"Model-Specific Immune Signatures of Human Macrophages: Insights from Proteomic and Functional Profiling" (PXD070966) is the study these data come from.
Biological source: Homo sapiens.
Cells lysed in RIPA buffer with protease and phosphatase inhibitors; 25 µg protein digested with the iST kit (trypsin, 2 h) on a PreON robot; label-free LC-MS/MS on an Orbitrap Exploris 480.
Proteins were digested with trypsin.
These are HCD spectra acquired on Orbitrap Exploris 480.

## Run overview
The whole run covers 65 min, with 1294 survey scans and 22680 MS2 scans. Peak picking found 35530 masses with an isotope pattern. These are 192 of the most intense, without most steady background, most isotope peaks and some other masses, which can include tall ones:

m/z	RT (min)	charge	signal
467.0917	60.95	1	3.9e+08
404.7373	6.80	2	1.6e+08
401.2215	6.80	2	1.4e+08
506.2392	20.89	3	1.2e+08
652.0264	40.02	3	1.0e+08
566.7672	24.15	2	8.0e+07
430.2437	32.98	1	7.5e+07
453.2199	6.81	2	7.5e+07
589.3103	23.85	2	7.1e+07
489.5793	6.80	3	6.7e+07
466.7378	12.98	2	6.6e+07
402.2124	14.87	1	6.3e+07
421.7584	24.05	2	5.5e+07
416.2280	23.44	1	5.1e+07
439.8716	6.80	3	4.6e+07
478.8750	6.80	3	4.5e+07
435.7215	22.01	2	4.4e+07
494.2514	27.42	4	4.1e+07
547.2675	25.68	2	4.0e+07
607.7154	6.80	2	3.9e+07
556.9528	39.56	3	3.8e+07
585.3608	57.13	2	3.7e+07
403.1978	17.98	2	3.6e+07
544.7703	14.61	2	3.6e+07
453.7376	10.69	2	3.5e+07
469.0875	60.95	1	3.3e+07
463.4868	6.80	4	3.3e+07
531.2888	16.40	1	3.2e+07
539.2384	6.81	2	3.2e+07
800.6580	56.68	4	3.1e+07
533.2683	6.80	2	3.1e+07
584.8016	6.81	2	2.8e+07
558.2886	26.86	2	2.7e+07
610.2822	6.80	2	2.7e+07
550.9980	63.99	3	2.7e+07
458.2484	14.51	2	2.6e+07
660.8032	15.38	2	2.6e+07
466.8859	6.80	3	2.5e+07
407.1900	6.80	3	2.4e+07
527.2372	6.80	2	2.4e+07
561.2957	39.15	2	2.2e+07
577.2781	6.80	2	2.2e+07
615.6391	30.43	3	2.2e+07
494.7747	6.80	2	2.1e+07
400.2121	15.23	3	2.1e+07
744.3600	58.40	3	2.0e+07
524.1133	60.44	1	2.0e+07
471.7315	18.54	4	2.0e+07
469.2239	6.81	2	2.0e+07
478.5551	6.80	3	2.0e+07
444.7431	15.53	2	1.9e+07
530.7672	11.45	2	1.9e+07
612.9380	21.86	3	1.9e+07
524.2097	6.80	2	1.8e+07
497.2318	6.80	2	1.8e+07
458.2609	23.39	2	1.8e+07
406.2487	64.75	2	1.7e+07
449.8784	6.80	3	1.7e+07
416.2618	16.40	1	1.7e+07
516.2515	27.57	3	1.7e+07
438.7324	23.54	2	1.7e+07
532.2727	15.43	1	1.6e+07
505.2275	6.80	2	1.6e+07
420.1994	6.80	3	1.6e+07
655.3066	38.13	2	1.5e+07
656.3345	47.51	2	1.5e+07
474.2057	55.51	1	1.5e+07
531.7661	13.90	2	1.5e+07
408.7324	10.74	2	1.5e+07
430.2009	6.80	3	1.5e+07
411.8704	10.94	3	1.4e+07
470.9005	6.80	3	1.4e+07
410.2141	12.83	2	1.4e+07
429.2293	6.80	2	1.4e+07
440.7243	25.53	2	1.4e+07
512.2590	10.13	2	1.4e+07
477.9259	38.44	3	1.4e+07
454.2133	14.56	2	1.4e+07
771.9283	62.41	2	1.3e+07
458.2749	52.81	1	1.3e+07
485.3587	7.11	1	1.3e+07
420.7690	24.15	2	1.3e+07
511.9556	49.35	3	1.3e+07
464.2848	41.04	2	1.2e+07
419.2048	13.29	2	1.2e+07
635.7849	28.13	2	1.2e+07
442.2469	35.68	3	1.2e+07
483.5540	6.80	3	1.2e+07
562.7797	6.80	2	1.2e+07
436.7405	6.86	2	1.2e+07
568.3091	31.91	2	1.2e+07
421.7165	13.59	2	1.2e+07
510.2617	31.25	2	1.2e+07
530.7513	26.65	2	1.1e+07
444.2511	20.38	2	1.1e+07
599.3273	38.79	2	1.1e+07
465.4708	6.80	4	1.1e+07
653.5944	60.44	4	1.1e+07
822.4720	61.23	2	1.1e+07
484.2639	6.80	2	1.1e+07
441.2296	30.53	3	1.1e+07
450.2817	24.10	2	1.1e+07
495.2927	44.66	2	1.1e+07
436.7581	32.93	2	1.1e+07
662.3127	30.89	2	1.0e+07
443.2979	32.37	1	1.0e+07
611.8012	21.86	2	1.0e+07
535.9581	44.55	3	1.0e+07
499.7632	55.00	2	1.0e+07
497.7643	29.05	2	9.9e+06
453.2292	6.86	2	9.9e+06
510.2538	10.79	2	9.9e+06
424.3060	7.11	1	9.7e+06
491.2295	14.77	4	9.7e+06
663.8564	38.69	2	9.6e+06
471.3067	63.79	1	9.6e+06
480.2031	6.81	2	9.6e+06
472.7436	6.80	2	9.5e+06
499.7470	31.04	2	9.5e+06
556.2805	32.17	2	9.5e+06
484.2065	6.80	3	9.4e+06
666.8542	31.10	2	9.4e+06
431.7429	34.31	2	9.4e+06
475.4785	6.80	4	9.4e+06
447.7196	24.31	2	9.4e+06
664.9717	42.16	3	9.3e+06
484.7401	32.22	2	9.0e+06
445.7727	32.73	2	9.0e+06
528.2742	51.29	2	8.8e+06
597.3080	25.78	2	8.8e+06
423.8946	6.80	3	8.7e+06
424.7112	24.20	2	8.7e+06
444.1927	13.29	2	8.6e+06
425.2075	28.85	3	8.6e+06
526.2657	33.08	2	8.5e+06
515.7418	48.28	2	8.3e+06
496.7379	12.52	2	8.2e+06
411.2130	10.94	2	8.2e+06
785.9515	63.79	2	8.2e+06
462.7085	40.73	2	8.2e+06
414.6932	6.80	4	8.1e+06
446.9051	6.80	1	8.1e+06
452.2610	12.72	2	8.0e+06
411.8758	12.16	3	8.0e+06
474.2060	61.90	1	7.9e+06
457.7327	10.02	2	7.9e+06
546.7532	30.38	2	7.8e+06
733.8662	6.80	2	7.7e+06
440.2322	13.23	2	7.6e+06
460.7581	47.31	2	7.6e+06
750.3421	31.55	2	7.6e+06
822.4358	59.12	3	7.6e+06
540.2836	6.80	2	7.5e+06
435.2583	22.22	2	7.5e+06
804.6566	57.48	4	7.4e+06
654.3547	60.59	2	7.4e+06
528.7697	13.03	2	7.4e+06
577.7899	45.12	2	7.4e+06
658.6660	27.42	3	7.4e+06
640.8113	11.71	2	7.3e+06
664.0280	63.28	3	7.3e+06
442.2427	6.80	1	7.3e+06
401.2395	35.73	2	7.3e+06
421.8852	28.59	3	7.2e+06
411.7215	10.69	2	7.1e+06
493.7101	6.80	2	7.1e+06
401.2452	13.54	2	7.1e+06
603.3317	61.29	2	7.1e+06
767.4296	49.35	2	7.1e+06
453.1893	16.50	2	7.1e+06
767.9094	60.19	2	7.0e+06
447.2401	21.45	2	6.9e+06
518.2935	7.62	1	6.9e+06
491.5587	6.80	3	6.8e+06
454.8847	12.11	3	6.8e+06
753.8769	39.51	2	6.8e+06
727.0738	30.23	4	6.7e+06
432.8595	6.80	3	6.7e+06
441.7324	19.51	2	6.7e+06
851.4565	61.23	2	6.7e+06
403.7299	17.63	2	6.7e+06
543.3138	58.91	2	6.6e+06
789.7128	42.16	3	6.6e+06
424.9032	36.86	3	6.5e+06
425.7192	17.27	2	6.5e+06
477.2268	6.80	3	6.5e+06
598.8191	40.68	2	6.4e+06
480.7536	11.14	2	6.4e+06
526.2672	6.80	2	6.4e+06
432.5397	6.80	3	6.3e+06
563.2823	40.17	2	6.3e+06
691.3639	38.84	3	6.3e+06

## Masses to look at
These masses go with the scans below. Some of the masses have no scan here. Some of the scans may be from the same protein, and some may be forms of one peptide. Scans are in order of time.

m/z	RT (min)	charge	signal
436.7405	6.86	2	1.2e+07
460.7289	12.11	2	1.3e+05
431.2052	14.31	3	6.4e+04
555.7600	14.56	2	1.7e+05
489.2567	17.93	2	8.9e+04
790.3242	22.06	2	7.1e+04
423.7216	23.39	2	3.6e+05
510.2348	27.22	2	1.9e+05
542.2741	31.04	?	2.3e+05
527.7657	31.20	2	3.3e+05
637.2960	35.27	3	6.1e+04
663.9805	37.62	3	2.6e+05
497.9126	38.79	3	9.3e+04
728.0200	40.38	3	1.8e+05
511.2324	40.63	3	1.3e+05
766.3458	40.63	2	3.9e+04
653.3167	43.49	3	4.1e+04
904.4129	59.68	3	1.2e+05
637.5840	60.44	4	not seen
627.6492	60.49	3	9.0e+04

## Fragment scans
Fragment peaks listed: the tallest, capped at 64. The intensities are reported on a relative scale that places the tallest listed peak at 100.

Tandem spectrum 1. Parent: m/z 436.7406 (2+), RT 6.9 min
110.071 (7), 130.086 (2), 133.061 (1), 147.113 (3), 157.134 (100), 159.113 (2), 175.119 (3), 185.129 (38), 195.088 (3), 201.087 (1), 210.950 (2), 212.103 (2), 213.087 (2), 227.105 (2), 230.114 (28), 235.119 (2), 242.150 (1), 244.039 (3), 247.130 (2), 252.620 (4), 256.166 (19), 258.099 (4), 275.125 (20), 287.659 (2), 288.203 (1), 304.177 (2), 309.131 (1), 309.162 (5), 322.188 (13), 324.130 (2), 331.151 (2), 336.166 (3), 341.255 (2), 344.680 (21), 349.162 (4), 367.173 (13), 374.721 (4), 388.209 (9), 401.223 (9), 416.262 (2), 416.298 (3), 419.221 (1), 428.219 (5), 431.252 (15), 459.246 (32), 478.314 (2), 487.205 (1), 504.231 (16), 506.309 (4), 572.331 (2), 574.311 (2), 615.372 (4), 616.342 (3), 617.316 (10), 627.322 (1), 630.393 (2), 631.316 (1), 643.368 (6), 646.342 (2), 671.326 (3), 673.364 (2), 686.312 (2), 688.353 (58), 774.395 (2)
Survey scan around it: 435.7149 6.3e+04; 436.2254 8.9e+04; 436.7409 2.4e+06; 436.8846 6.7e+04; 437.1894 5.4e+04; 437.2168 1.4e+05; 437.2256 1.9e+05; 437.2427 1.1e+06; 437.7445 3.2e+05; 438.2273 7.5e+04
Plausible peptides:
1. ALAQQWR	possible
Protein: von Willebrand factor A domain-containing protein 5B1 (VWA5B1, Q5TIE3), if the peptide is right
Identified fragments: 157.13 is a_2; 175.12 is y_1; 185.13 is b_2; 256.17 is b_3; 309.16 is y_4^2+; 336.17 is y_5-NH3^2+; 344.68 is y_5^2+; 401.22 is y_6^2+; 617.32 is y_4; 671.33 is y_5-NH3; 688.35 is y_5

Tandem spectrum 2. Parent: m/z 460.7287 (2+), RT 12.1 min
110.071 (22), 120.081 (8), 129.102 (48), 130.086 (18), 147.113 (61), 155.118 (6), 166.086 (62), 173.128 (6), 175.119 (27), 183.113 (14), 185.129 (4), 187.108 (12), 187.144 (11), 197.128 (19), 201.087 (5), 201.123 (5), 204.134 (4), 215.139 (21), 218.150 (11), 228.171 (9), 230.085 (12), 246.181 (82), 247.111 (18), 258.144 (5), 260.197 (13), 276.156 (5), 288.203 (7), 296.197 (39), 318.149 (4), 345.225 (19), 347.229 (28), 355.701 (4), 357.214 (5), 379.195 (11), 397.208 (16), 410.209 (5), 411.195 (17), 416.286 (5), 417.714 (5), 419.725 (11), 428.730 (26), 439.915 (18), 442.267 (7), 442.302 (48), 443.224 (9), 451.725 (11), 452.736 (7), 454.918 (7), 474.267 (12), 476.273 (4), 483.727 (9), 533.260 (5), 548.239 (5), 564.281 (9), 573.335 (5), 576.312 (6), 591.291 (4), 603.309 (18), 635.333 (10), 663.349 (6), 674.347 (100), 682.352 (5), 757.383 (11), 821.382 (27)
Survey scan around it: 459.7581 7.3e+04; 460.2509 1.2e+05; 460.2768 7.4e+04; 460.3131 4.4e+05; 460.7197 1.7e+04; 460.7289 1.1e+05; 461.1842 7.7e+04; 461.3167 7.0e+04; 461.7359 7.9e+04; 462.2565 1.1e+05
Plausible peptides:
1. VM(+15.99)AEEGLR	confident
Protein: Phosphatidylserine lipase ABHD16A (ABHD16A, O95870)
Identified fragments: 175.12 is y_1; 183.11 is b_2-CH4SO; 247.11 is b_2; 288.20 is y_2; 318.15 is b_3; 345.23 is y_3; 379.20 is y_7-CH4SO^2+; 411.20 is y_7^2+; 428.73 is precursor-CH4SO^2+; 451.73 is precursor-H2O^2+; 474.27 is y_4; 603.31 is y_5; 674.35 is y_6; 757.38 is y_7-CH4SO; 821.38 is y_7

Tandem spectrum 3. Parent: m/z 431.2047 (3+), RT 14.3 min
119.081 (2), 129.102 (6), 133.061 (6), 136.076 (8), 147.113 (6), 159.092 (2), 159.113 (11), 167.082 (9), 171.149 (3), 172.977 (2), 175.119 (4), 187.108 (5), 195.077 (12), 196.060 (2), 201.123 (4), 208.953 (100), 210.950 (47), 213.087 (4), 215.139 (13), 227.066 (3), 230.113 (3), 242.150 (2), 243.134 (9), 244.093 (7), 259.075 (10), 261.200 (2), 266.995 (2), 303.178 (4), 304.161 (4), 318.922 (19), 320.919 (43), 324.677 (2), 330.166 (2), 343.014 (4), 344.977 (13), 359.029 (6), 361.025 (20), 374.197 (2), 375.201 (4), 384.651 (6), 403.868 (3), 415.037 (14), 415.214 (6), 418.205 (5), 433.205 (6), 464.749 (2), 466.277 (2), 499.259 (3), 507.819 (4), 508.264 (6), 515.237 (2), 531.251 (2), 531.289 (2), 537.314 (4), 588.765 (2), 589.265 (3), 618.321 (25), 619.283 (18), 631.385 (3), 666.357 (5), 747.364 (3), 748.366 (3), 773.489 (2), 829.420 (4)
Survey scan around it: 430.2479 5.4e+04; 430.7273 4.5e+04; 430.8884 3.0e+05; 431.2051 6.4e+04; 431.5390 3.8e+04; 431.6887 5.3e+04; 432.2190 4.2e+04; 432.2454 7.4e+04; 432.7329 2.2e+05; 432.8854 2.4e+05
Plausible peptides:
1. EM(+15.99)SVYEAYRK	probable
Protein: Plectin (PLEC, Q15149)
Identified fragments: 129.10 is y_1-H2O; 136.08 is Y immonium; 147.11 is y_1; 213.09 is b_2-CH4SO; 259.08 is b_2-H2O; 324.68 is y_5-H2O^2+; 415.21 is y_6^2+; 464.75 is y_7^2+; 466.28 is y_3; 499.26 is y_8-H2O^2+; 508.26 is y_8^2+; 537.31 is y_4; 666.36 is y_5; 829.42 is y_6

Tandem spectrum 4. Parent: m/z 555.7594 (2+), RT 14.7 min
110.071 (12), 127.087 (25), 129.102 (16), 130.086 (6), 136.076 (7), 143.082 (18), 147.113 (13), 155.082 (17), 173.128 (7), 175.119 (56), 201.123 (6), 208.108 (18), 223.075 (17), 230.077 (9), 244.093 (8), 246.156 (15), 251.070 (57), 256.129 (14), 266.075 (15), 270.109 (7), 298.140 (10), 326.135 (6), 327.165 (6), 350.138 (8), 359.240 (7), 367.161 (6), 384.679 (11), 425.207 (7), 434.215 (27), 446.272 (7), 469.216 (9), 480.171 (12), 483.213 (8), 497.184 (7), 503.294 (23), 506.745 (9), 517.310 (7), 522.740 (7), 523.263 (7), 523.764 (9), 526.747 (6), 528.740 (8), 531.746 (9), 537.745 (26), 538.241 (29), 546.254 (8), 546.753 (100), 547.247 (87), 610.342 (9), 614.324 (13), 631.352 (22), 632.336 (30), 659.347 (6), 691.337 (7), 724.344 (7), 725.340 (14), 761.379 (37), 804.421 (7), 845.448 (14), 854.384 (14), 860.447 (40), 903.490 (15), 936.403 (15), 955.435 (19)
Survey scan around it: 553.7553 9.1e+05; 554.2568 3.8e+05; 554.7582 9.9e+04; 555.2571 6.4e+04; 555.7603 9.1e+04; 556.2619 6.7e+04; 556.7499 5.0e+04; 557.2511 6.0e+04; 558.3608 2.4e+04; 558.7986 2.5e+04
Plausible peptides:
1. SM(+31.99)VEEGTGLR	probable
Protein: Plectin (PLEC, Q15149)
Identified fragments: 175.12 is y_1; 223.08 is a_2; 251.07 is b_2; 350.14 is b_3; 446.27 is y_4; 503.29 is y_5; 546.75 is precursor-H2O^2+; 547.25 is precursor-NH3^2+; 614.32 is y_6-H2O; 632.34 is y_6; 761.38 is y_7; 860.45 is y_8; 936.40 is b_9

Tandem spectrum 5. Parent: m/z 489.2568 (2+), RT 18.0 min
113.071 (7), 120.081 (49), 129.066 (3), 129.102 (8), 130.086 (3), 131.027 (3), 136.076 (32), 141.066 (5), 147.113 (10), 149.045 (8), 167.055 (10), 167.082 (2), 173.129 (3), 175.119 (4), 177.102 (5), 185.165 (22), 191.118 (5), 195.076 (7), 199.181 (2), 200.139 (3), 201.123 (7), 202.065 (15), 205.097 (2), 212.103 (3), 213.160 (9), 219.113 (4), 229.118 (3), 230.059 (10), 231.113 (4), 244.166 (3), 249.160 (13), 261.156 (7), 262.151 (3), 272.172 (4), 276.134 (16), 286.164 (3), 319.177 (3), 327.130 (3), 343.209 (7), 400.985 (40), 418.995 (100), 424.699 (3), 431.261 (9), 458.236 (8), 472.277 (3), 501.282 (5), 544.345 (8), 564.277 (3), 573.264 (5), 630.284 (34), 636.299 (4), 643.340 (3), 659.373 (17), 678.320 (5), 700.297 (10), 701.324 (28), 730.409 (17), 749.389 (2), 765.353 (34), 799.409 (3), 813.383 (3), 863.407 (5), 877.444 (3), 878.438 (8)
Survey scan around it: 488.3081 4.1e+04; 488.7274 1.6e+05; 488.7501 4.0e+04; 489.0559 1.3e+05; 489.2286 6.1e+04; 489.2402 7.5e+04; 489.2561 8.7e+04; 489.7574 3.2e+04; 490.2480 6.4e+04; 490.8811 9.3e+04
Plausible peptides:
1. VLSNYERP	confident
Protein: Immunoglobulin superfamily member 6 (IGSF6, O95976)
Identified fragments: 136.08 is Y immonium; 185.17 is a_2; 213.16 is b_2; 272.17 is y_2; 564.28 is y_4; 678.32 is y_5; 765.35 is y_6; 878.44 is y_7

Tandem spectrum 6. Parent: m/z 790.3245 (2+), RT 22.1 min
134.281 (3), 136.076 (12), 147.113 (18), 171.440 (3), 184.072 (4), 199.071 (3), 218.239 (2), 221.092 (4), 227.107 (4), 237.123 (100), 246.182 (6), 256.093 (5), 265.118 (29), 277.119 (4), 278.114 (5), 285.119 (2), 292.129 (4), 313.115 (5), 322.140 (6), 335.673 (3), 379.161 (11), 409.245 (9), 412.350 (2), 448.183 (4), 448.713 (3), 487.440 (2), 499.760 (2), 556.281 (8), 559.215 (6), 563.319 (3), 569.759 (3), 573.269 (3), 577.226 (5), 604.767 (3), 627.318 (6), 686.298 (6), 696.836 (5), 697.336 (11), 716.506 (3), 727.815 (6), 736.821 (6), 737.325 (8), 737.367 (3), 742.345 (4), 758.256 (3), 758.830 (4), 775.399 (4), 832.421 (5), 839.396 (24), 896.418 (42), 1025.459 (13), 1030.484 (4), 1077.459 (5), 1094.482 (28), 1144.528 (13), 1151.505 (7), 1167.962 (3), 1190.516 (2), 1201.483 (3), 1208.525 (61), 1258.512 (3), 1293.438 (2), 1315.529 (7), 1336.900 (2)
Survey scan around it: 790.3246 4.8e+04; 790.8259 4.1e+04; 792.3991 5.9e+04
Plausible peptides: not identified

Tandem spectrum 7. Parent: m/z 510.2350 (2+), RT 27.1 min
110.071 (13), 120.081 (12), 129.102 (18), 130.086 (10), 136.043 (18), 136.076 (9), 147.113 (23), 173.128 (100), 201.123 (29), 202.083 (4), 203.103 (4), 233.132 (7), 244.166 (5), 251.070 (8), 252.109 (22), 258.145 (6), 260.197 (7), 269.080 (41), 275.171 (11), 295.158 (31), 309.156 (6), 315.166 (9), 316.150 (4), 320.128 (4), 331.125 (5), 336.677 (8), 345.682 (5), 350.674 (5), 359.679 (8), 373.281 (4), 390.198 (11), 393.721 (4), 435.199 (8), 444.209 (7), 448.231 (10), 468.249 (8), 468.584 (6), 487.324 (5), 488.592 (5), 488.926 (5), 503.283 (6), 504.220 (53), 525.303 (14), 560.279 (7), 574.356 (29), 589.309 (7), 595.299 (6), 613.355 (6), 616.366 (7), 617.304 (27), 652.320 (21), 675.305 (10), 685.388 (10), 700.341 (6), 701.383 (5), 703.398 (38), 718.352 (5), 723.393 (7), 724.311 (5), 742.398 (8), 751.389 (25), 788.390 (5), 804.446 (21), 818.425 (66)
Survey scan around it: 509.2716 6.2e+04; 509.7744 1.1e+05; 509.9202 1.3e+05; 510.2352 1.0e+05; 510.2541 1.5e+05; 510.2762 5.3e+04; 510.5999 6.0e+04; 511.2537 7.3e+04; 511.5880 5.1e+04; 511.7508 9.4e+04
Plausible peptides:
1. HNPVFGVM(+31.99)S	probable
Protein: Actin-related protein 3 (ACTR3, P61158) (or a close relative)
Identified fragments: 110.07 is H immonium; 120.08 is F immonium; 251.07 is y_2-H2O; 252.11 is b_2; 269.08 is y_2; 448.23 is b_4; 595.30 is b_5; 652.32 is b_6; 723.39 is a_7; 751.39 is b_7

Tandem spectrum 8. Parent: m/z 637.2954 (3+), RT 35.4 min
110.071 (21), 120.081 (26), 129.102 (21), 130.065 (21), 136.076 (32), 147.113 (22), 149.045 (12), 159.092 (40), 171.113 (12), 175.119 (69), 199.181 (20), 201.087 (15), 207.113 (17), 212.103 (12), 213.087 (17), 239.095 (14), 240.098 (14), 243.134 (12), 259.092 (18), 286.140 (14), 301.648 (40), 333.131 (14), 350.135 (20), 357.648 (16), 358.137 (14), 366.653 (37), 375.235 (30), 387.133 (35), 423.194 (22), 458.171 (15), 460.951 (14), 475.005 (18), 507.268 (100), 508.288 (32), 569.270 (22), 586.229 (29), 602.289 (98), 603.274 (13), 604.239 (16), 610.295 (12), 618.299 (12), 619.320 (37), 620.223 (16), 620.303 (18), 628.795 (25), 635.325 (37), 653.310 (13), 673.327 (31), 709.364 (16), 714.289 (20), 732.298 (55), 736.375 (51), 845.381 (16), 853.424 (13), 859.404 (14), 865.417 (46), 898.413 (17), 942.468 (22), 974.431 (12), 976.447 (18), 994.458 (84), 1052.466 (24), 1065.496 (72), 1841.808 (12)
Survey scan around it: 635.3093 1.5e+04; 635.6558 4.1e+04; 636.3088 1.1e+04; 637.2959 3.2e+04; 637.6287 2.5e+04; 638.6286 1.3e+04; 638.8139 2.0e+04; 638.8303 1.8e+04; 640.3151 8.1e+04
Plausible peptides:
1. EQM(+15.99)AQQLAEETQGFQR	confident
Protein: Plectin (PLEC, Q15149)
Identified fragments: 120.08 is F immonium; 175.12 is y_1; 201.09 is internal AE; 240.10 is b_2-H2O; 259.09 is internal EE; 387.13 is b_3-H2O; 458.17 is b_4-H2O; 507.27 is y_4; 586.23 is b_5-H2O; 604.24 is b_5; 618.30 is y_5-NH3; 635.33 is y_5; 714.29 is b_6-H2O; 732.30 is b_6; 736.38 is y_6; 845.38 is b_7; 865.42 is y_7; 898.41 is b_8-H2O; 976.45 is y_8-H2O; 994.46 is y_8; 1065.50 is y_9

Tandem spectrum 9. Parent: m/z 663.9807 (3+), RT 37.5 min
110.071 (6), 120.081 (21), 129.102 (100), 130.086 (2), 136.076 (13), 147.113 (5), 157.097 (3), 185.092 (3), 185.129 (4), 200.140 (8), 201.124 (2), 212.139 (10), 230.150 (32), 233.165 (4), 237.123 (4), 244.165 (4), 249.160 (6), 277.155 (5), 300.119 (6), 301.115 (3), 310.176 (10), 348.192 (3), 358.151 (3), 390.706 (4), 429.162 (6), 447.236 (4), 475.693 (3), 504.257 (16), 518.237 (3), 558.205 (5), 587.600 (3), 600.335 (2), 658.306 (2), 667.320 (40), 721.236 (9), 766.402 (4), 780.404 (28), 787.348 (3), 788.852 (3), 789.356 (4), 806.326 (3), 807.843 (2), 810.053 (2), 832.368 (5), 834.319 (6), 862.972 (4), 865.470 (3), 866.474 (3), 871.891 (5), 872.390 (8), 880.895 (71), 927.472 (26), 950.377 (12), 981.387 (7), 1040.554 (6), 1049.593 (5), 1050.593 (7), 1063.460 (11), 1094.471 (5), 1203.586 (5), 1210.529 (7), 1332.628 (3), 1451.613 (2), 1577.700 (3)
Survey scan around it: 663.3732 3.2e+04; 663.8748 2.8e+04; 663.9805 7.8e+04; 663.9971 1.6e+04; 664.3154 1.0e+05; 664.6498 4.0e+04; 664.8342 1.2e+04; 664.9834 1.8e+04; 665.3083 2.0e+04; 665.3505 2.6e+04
Plausible peptides:
1. TKPSDEEM(+31.99)LFIYGHYK	probable
Protein: Acyl-CoA-binding protein (DBI, P07108)
Identified fragments: 110.07 is H immonium; 120.08 is F immonium; 129.10 is y_1-H2O; 130.09 is y_1-NH3; 136.08 is Y immonium; 147.11 is y_1; 157.10 is internal PS-CO; 185.09 is internal PS; 212.14 is b_2-H2O; 230.15 is b_2; 249.16 is internal IY-CO; 277.16 is internal IY; 300.12 is internal PSD; 310.18 is y_2; 358.15 is internal YGH; 390.71 is y_6^2+; 429.16 is internal PSDE; 447.24 is y_3; 475.69 is b_8^2+; 504.26 is y_4; 558.21 is internal PSDEE; 587.60 is y_14^3+; 658.31 is b_6; 667.32 is y_5; 721.24 is internal PSDEEM(+31.99); 780.40 is y_6; 787.35 is b_7; 788.85 is y_12^2+; 789.36 is y_12^2+ 13C; 832.37 is y_13^2+; 871.89 is y_14-H2O^2+; 872.39 is y_14-NH3^2+; 880.90 is y_14^2+; 927.47 is y_7; 950.38 is b_8; 1040.55 is y_8; 1063.46 is b_9; 1203.59 is y_9; 1210.53 is b_10; 1332.63 is y_10

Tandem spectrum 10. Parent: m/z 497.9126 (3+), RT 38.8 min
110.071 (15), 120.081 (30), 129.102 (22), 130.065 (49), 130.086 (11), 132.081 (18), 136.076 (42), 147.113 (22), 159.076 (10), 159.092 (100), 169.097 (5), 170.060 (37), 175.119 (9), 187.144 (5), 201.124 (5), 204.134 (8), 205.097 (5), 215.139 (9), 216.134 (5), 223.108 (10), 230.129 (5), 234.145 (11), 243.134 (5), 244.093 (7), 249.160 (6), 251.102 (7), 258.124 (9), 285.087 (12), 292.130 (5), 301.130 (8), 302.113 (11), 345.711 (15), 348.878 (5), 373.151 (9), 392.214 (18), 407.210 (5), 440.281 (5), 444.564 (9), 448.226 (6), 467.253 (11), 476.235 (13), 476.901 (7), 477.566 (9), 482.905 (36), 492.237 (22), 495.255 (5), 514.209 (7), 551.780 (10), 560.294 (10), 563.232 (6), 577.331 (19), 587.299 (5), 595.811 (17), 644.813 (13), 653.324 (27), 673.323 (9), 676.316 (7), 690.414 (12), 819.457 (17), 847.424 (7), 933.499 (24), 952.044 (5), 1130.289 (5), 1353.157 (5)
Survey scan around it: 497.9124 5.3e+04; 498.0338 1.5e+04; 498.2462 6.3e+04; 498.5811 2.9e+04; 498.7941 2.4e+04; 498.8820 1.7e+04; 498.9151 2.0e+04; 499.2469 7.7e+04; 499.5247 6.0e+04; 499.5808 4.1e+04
Plausible peptides:
1. WDAWNELK(+57.02)GTSK	likely
Protein: Acyl-CoA-binding protein (DBI, P07108), if the peptide is right
Identified fragments: 129.10 is y_1-H2O; 130.09 is y_1-NH3; 147.11 is y_1; 159.08 is internal GT; 159.09 is W immonium; 215.14 is internal EL-CO; 216.13 is y_2-H2O; 230.13 is internal AW-CO; 234.15 is y_2; 243.13 is internal EL; 244.09 is internal NE; 258.12 is internal AW; 301.13 is internal WN; 302.11 is b_2; 345.71 is y_6^2+; 373.15 is b_3; 392.21 is y_4; 467.25 is y_8^2+; 492.24 is precursor-NH3^3+; 551.78 is y_9-NH3^2+; 560.29 is y_9^2+; 577.33 is y_5; 587.30 is y_10-NH3^2+; 595.81 is y_10^2+; 644.81 is y_11-NH3^2+; 653.32 is y_11^2+; 690.41 is y_6; 819.46 is y_7; 933.50 is y_8

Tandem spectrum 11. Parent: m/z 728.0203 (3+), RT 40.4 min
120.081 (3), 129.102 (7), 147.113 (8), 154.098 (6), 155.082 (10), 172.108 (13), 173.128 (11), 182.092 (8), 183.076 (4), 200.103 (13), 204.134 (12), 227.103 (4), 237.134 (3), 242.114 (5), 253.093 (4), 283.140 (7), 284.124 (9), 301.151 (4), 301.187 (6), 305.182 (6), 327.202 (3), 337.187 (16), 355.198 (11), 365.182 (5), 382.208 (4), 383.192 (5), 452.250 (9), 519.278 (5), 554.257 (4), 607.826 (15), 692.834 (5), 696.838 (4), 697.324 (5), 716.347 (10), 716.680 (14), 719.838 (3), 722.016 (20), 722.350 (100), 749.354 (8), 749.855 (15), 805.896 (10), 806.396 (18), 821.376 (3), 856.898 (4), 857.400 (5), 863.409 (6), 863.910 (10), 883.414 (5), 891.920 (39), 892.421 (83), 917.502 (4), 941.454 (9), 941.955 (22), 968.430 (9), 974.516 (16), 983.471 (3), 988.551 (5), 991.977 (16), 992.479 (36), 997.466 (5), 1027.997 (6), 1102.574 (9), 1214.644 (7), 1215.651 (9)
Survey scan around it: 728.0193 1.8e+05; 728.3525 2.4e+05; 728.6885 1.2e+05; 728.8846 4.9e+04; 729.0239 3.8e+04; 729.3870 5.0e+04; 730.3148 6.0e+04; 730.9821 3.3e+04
Plausible peptides:
1. QATVGDINTERP(+15.99)GM(+15.99)LDFTGK	likely
Protein: Acyl-CoA-binding protein (DBI, P07108), if the peptide is right
Identified fragments: 120.08 is F immonium; 129.10 is y_1-H2O; 147.11 is y_1; 172.11 is a_2; 182.09 is b_2-H2O; 183.08 is b_2-NH3; 200.10 is b_2; 204.13 is y_2; 283.14 is b_3-H2O; 284.12 is b_3-NH3; 301.15 is b_3; 305.18 is y_3; 382.21 is b_4-H2O; 383.19 is b_4-NH3; 452.25 is y_4; 554.26 is b_6-H2O; 722.02 is precursor-H2O^3+; 722.35 is precursor-NH3^3+; 749.35 is y_13^2+; 805.90 is y_14^2+; 806.40 is y_14^2+ 13C; 856.90 is b_16-H2O^2+; 857.40 is b_16-H2O^2+ 13C; 863.41 is y_15^2+; 863.91 is y_15^2+ 13C; 883.41 is b_9-NH3; 891.92 is y_16^2+; 941.45 is y_17^2+; 983.47 is y_18-NH3^2+; 991.98 is y_18^2+; 992.48 is y_18^2+ 13C; 997.47 is y_9

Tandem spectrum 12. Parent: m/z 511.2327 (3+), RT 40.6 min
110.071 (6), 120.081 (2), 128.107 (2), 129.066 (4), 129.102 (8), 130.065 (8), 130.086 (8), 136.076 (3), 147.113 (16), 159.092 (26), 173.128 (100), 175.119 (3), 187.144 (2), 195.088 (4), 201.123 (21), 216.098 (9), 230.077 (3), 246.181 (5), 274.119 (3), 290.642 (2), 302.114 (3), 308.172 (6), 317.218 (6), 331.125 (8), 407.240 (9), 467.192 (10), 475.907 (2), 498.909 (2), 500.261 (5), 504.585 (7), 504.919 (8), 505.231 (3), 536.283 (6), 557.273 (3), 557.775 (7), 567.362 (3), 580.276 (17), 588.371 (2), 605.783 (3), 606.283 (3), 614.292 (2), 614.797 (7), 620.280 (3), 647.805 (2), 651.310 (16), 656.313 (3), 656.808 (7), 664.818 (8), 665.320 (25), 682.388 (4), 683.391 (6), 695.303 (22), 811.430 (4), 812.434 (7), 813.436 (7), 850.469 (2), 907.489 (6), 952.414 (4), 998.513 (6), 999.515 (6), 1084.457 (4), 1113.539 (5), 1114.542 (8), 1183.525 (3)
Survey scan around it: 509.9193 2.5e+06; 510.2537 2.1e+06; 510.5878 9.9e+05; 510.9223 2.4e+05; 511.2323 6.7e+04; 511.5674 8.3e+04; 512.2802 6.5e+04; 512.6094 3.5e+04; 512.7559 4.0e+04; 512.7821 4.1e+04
Plausible peptides:
1. HGIVEDWDLM(+31.99)ER	probable
Protein: Actin-related protein 3 (ACTR3, P61158)
Identified fragments: 110.07 is H immonium; 159.09 is W immonium; 175.12 is y_1; 195.09 is b_2; 290.64 is y_4^2+; 308.17 is b_3; 407.24 is b_4; 467.19 is y_3; 505.23 is precursor-H2O^3+; 536.28 is b_5; 580.28 is y_4; 651.31 is b_6; 695.30 is y_5; 952.41 is b_8

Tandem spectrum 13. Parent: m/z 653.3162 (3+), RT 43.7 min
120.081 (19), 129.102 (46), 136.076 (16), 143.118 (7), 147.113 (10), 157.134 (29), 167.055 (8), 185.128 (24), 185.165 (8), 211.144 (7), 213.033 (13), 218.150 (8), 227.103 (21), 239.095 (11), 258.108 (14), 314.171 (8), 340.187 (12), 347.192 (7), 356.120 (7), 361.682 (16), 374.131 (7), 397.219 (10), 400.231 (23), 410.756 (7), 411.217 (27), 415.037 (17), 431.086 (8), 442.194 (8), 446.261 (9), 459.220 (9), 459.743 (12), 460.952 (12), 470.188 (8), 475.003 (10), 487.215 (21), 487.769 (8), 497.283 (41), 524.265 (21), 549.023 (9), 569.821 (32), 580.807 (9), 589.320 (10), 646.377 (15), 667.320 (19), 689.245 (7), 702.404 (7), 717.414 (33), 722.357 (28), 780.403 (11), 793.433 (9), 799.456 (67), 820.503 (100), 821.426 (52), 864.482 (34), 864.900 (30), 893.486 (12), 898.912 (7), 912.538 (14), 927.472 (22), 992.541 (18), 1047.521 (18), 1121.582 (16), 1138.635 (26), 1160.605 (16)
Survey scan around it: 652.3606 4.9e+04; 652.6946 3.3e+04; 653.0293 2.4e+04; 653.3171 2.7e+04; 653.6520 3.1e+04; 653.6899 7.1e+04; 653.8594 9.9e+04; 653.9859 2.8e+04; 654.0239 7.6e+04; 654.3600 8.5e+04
Relative to scan 9, this peptide measures about 31.99 Da lighter. Recurring here: that scan's y_1, y_5, y_6 and y_7. Moved by the same mass, divided by the ion's charge: that scan's y_14^2+ to 864.90.
Plausible peptides:
1. TKPSDEEMLFIYGHYK	probable
Protein: Acyl-CoA-binding protein (DBI, P07108)
Identified fragments: 120.08 is F immonium; 129.10 is y_1-H2O; 136.08 is Y immonium; 147.11 is y_1; 667.32 is y_5; 780.40 is y_6; 864.90 is y_14^2+; 927.47 is y_7

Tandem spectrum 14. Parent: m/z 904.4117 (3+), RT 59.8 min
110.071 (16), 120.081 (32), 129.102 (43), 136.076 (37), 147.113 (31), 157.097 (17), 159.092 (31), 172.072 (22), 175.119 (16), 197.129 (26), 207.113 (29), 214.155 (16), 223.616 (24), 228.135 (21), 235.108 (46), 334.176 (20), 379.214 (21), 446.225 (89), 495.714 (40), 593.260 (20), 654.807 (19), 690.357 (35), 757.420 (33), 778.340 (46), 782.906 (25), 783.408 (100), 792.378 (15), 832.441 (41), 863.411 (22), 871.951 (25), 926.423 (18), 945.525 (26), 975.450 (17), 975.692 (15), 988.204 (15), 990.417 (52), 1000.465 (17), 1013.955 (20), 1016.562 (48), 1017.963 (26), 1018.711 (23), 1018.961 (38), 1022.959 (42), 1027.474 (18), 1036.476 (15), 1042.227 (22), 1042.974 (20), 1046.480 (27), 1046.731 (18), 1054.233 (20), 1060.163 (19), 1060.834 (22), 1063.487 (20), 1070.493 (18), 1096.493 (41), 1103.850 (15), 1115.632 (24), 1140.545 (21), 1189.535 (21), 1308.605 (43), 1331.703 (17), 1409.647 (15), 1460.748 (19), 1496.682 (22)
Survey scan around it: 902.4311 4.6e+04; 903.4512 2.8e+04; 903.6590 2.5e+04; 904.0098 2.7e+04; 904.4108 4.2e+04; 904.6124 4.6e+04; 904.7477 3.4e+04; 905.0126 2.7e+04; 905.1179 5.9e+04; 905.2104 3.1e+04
Plausible peptides:
1. YAVWFGGSM(+31.99)LASTPEFYQVC(+57.02)HTK	unlikely
Protein: Actin-related protein 3 (ACTR3, P61158), if the peptide is right
Identified fragments: 110.07 is H immonium; 120.08 is F immonium; 129.10 is y_1-H2O; 136.08 is Y immonium; 147.11 is y_1; 159.09 is W immonium; 207.11 is a_2; 235.11 is b_2; 334.18 is b_3; 654.81 is y_10^2+; 1013.96 is y_18-H2O^2+; 1022.96 is y_18^2+; 1096.49 is y_19^2+; 1189.54 is y_20^2+; 1308.61 is y_10; 1409.65 is y_11; 1496.68 is y_12

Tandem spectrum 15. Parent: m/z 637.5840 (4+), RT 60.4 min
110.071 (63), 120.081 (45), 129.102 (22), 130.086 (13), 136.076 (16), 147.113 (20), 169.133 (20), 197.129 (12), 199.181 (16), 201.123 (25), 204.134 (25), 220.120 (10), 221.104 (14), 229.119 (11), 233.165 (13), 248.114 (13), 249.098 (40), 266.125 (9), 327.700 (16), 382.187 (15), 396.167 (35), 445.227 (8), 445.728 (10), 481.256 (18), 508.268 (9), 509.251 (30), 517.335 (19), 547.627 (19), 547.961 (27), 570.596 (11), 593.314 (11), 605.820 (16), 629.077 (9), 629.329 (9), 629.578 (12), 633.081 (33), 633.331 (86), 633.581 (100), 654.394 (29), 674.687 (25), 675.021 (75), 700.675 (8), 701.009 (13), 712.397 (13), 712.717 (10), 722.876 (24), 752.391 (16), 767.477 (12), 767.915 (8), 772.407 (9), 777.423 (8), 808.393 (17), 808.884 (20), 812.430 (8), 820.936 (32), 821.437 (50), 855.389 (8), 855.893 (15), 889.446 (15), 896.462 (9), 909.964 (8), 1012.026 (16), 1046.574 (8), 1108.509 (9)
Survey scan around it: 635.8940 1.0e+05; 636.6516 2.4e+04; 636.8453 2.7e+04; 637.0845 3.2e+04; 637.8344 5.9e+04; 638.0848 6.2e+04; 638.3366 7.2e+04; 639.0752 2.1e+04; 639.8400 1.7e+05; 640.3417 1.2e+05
Plausible peptides:
1. QHFIPFHPVTAENDFLHSLLGK	confident
Protein: Dedicator of cytokinesis protein 2 (DOCK2, Q92608)
Identified fragments: 110.07 is H immonium; 120.08 is F immonium; 129.10 is y_1-H2O; 130.09 is y_1-NH3; 147.11 is y_1; 169.13 is internal PV-CO; 197.13 is internal PV; 201.12 is internal VT; 204.13 is y_2; 248.11 is b_2-H2O; 249.10 is b_2-NH3; 266.13 is b_2; 327.70 is y_6^2+; 382.19 is internal PFH; 396.17 is b_3-NH3; 445.23 is b_7-H2O^2+; 481.26 is internal FHPV; 508.27 is b_4-H2O; 509.25 is b_4-NH3; 517.34 is y_5; 547.63 is y_15^3+; 547.96 is y_15^3+ 13C; 593.31 is y_16^3+; 629.33 is b_11-H2O^2+; 633.08 is precursor-H2O^4+; 633.33 is precursor-NH3^4+; 633.58 is precursor-NH3^4+ 13C; 654.39 is y_6; 674.69 is y_18^3+; 722.88 is y_13^2+; 752.39 is b_6-H2O; 767.48 is y_7; 772.41 is y_14^2+; 808.39 is b_14-H2O^2+; 808.88 is b_14-NH3^2+; 812.43 is y_15-NH3^2+; 820.94 is y_15^2+; 821.44 is y_15^2+ 13C; 889.45 is b_7-H2O

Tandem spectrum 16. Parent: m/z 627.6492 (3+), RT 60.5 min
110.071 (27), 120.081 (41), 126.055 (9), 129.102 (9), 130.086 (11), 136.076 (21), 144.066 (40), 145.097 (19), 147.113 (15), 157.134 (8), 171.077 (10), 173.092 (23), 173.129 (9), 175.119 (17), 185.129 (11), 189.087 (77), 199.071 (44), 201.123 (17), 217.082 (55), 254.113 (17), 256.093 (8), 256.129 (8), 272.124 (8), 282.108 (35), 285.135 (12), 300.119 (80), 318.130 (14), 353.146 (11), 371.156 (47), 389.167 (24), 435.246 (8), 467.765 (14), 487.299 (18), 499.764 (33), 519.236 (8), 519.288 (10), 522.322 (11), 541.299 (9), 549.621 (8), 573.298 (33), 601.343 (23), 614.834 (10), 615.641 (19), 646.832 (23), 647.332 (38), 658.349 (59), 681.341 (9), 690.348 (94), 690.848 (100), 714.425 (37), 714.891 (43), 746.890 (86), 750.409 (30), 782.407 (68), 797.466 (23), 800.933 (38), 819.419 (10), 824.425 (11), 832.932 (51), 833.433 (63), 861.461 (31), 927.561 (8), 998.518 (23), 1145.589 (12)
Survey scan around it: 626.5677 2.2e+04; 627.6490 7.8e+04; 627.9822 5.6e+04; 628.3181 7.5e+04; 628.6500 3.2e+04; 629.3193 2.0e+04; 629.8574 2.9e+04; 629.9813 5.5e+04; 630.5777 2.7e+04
Plausible peptides:
1. DTTALSFFHM(+15.99)LNGAALR	confident
Protein: Leucine-rich PPR motif-containing protein, mitochondrial (LRPPRC, P42704)
Identified fragments: 110.07 is H immonium; 120.08 is F immonium; 145.10 is internal TA-CO; 157.13 is internal AL-CO; 173.09 is internal TA; 173.13 is internal LS-CO; 175.12 is y_1; 185.13 is internal AL; 189.09 is a_2; 199.07 is b_2-H2O; 201.12 is internal LS; 217.08 is b_2; 285.14 is internal FH; 300.12 is b_3-H2O; 318.13 is b_3; 371.16 is b_4-H2O; 389.17 is b_4; 467.77 is y_9-CH4SO^2+; 487.30 is y_5; 499.76 is y_9^2+; 519.24 is internal SFFH; 541.30 is y_10-CH4SO^2+; 573.30 is y_10^2+; 601.34 is y_6; 614.83 is y_11-CH4SO^2+; 646.83 is y_11^2+; 658.35 is y_12-CH4SO^2+; 681.34 is y_12-H2O^2+; 690.35 is y_12^2+; 690.85 is y_12^2+ 13C; 714.43 is y_7; 714.89 is y_13-CH4SO^2+; 746.89 is y_13^2+; 750.41 is y_14-CH4SO^2+; 782.41 is y_14^2+; 797.47 is y_8-CH4SO; 800.93 is y_15-CH4SO^2+; 824.43 is y_15-NH3^2+; 832.93 is y_15^2+; 833.43 is y_15^2+ 13C; 861.46 is y_8; 998.52 is y_9; 1145.59 is y_10

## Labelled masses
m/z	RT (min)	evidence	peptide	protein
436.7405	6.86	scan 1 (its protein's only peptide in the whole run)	ALAQQWR (uncertain)	VWA5B1, if the peptide is right (rests on one peptide)
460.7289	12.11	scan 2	VM(+15.99)AEEGLR	ABHD16A
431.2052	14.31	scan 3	EM(+15.99)SVYEAYRK	PLEC
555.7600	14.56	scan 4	SM(+31.99)VEEGTGLR	PLEC
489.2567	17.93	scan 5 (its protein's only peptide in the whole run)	VLSNYERP	IGSF6 (rests on one peptide)
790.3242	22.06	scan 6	unknown	-
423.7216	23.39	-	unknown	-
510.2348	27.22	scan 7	HNPVFGVM(+31.99)S	ACTR3 (or a close relative)
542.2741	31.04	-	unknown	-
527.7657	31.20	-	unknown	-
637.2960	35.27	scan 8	EQM(+15.99)AQQLAEETQGFQR	PLEC
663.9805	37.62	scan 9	TKPSDEEM(+31.99)LFIYGHYK	DBI
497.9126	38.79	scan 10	WDAWNELK(+57.02)GTSK (uncertain)	DBI, if the peptide is right
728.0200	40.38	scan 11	QATVGDINTERP(+15.99)GM(+15.99)LDFTGK (uncertain)	DBI, if the peptide is right
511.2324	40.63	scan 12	HGIVEDWDLM(+31.99)ER	ACTR3
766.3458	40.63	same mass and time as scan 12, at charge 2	HGIVEDWDLM(+31.99)ER	ACTR3
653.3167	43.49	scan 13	TKPSDEEMLFIYGHYK	DBI
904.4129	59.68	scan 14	YAVWFGGSM(+31.99)LASTPEFYQVC(+57.02)HTK (only a guess)	ACTR3, if the peptide is right
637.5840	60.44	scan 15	QHFIPFHPVTAENDFLHSLLGK	DOCK2
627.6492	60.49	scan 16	DTTALSFFHM(+15.99)LNGAALR	LRPPRC

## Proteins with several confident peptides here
- Scans 3, 4 and 8: 3 peptides of Plectin (PLEC, Q15149). These scans cover residues 2488-2503, 4288-4297 and 4590-4599 of its 4684 residues.
- Scans 7 and 12: 2 peptides of Actin-related protein 3 (ACTR3, P61158). These scans cover residues 80-91 and 410-418 of its 418 residues. 1 of the peptides could also come from a close relative. Scan 14 may belong here too.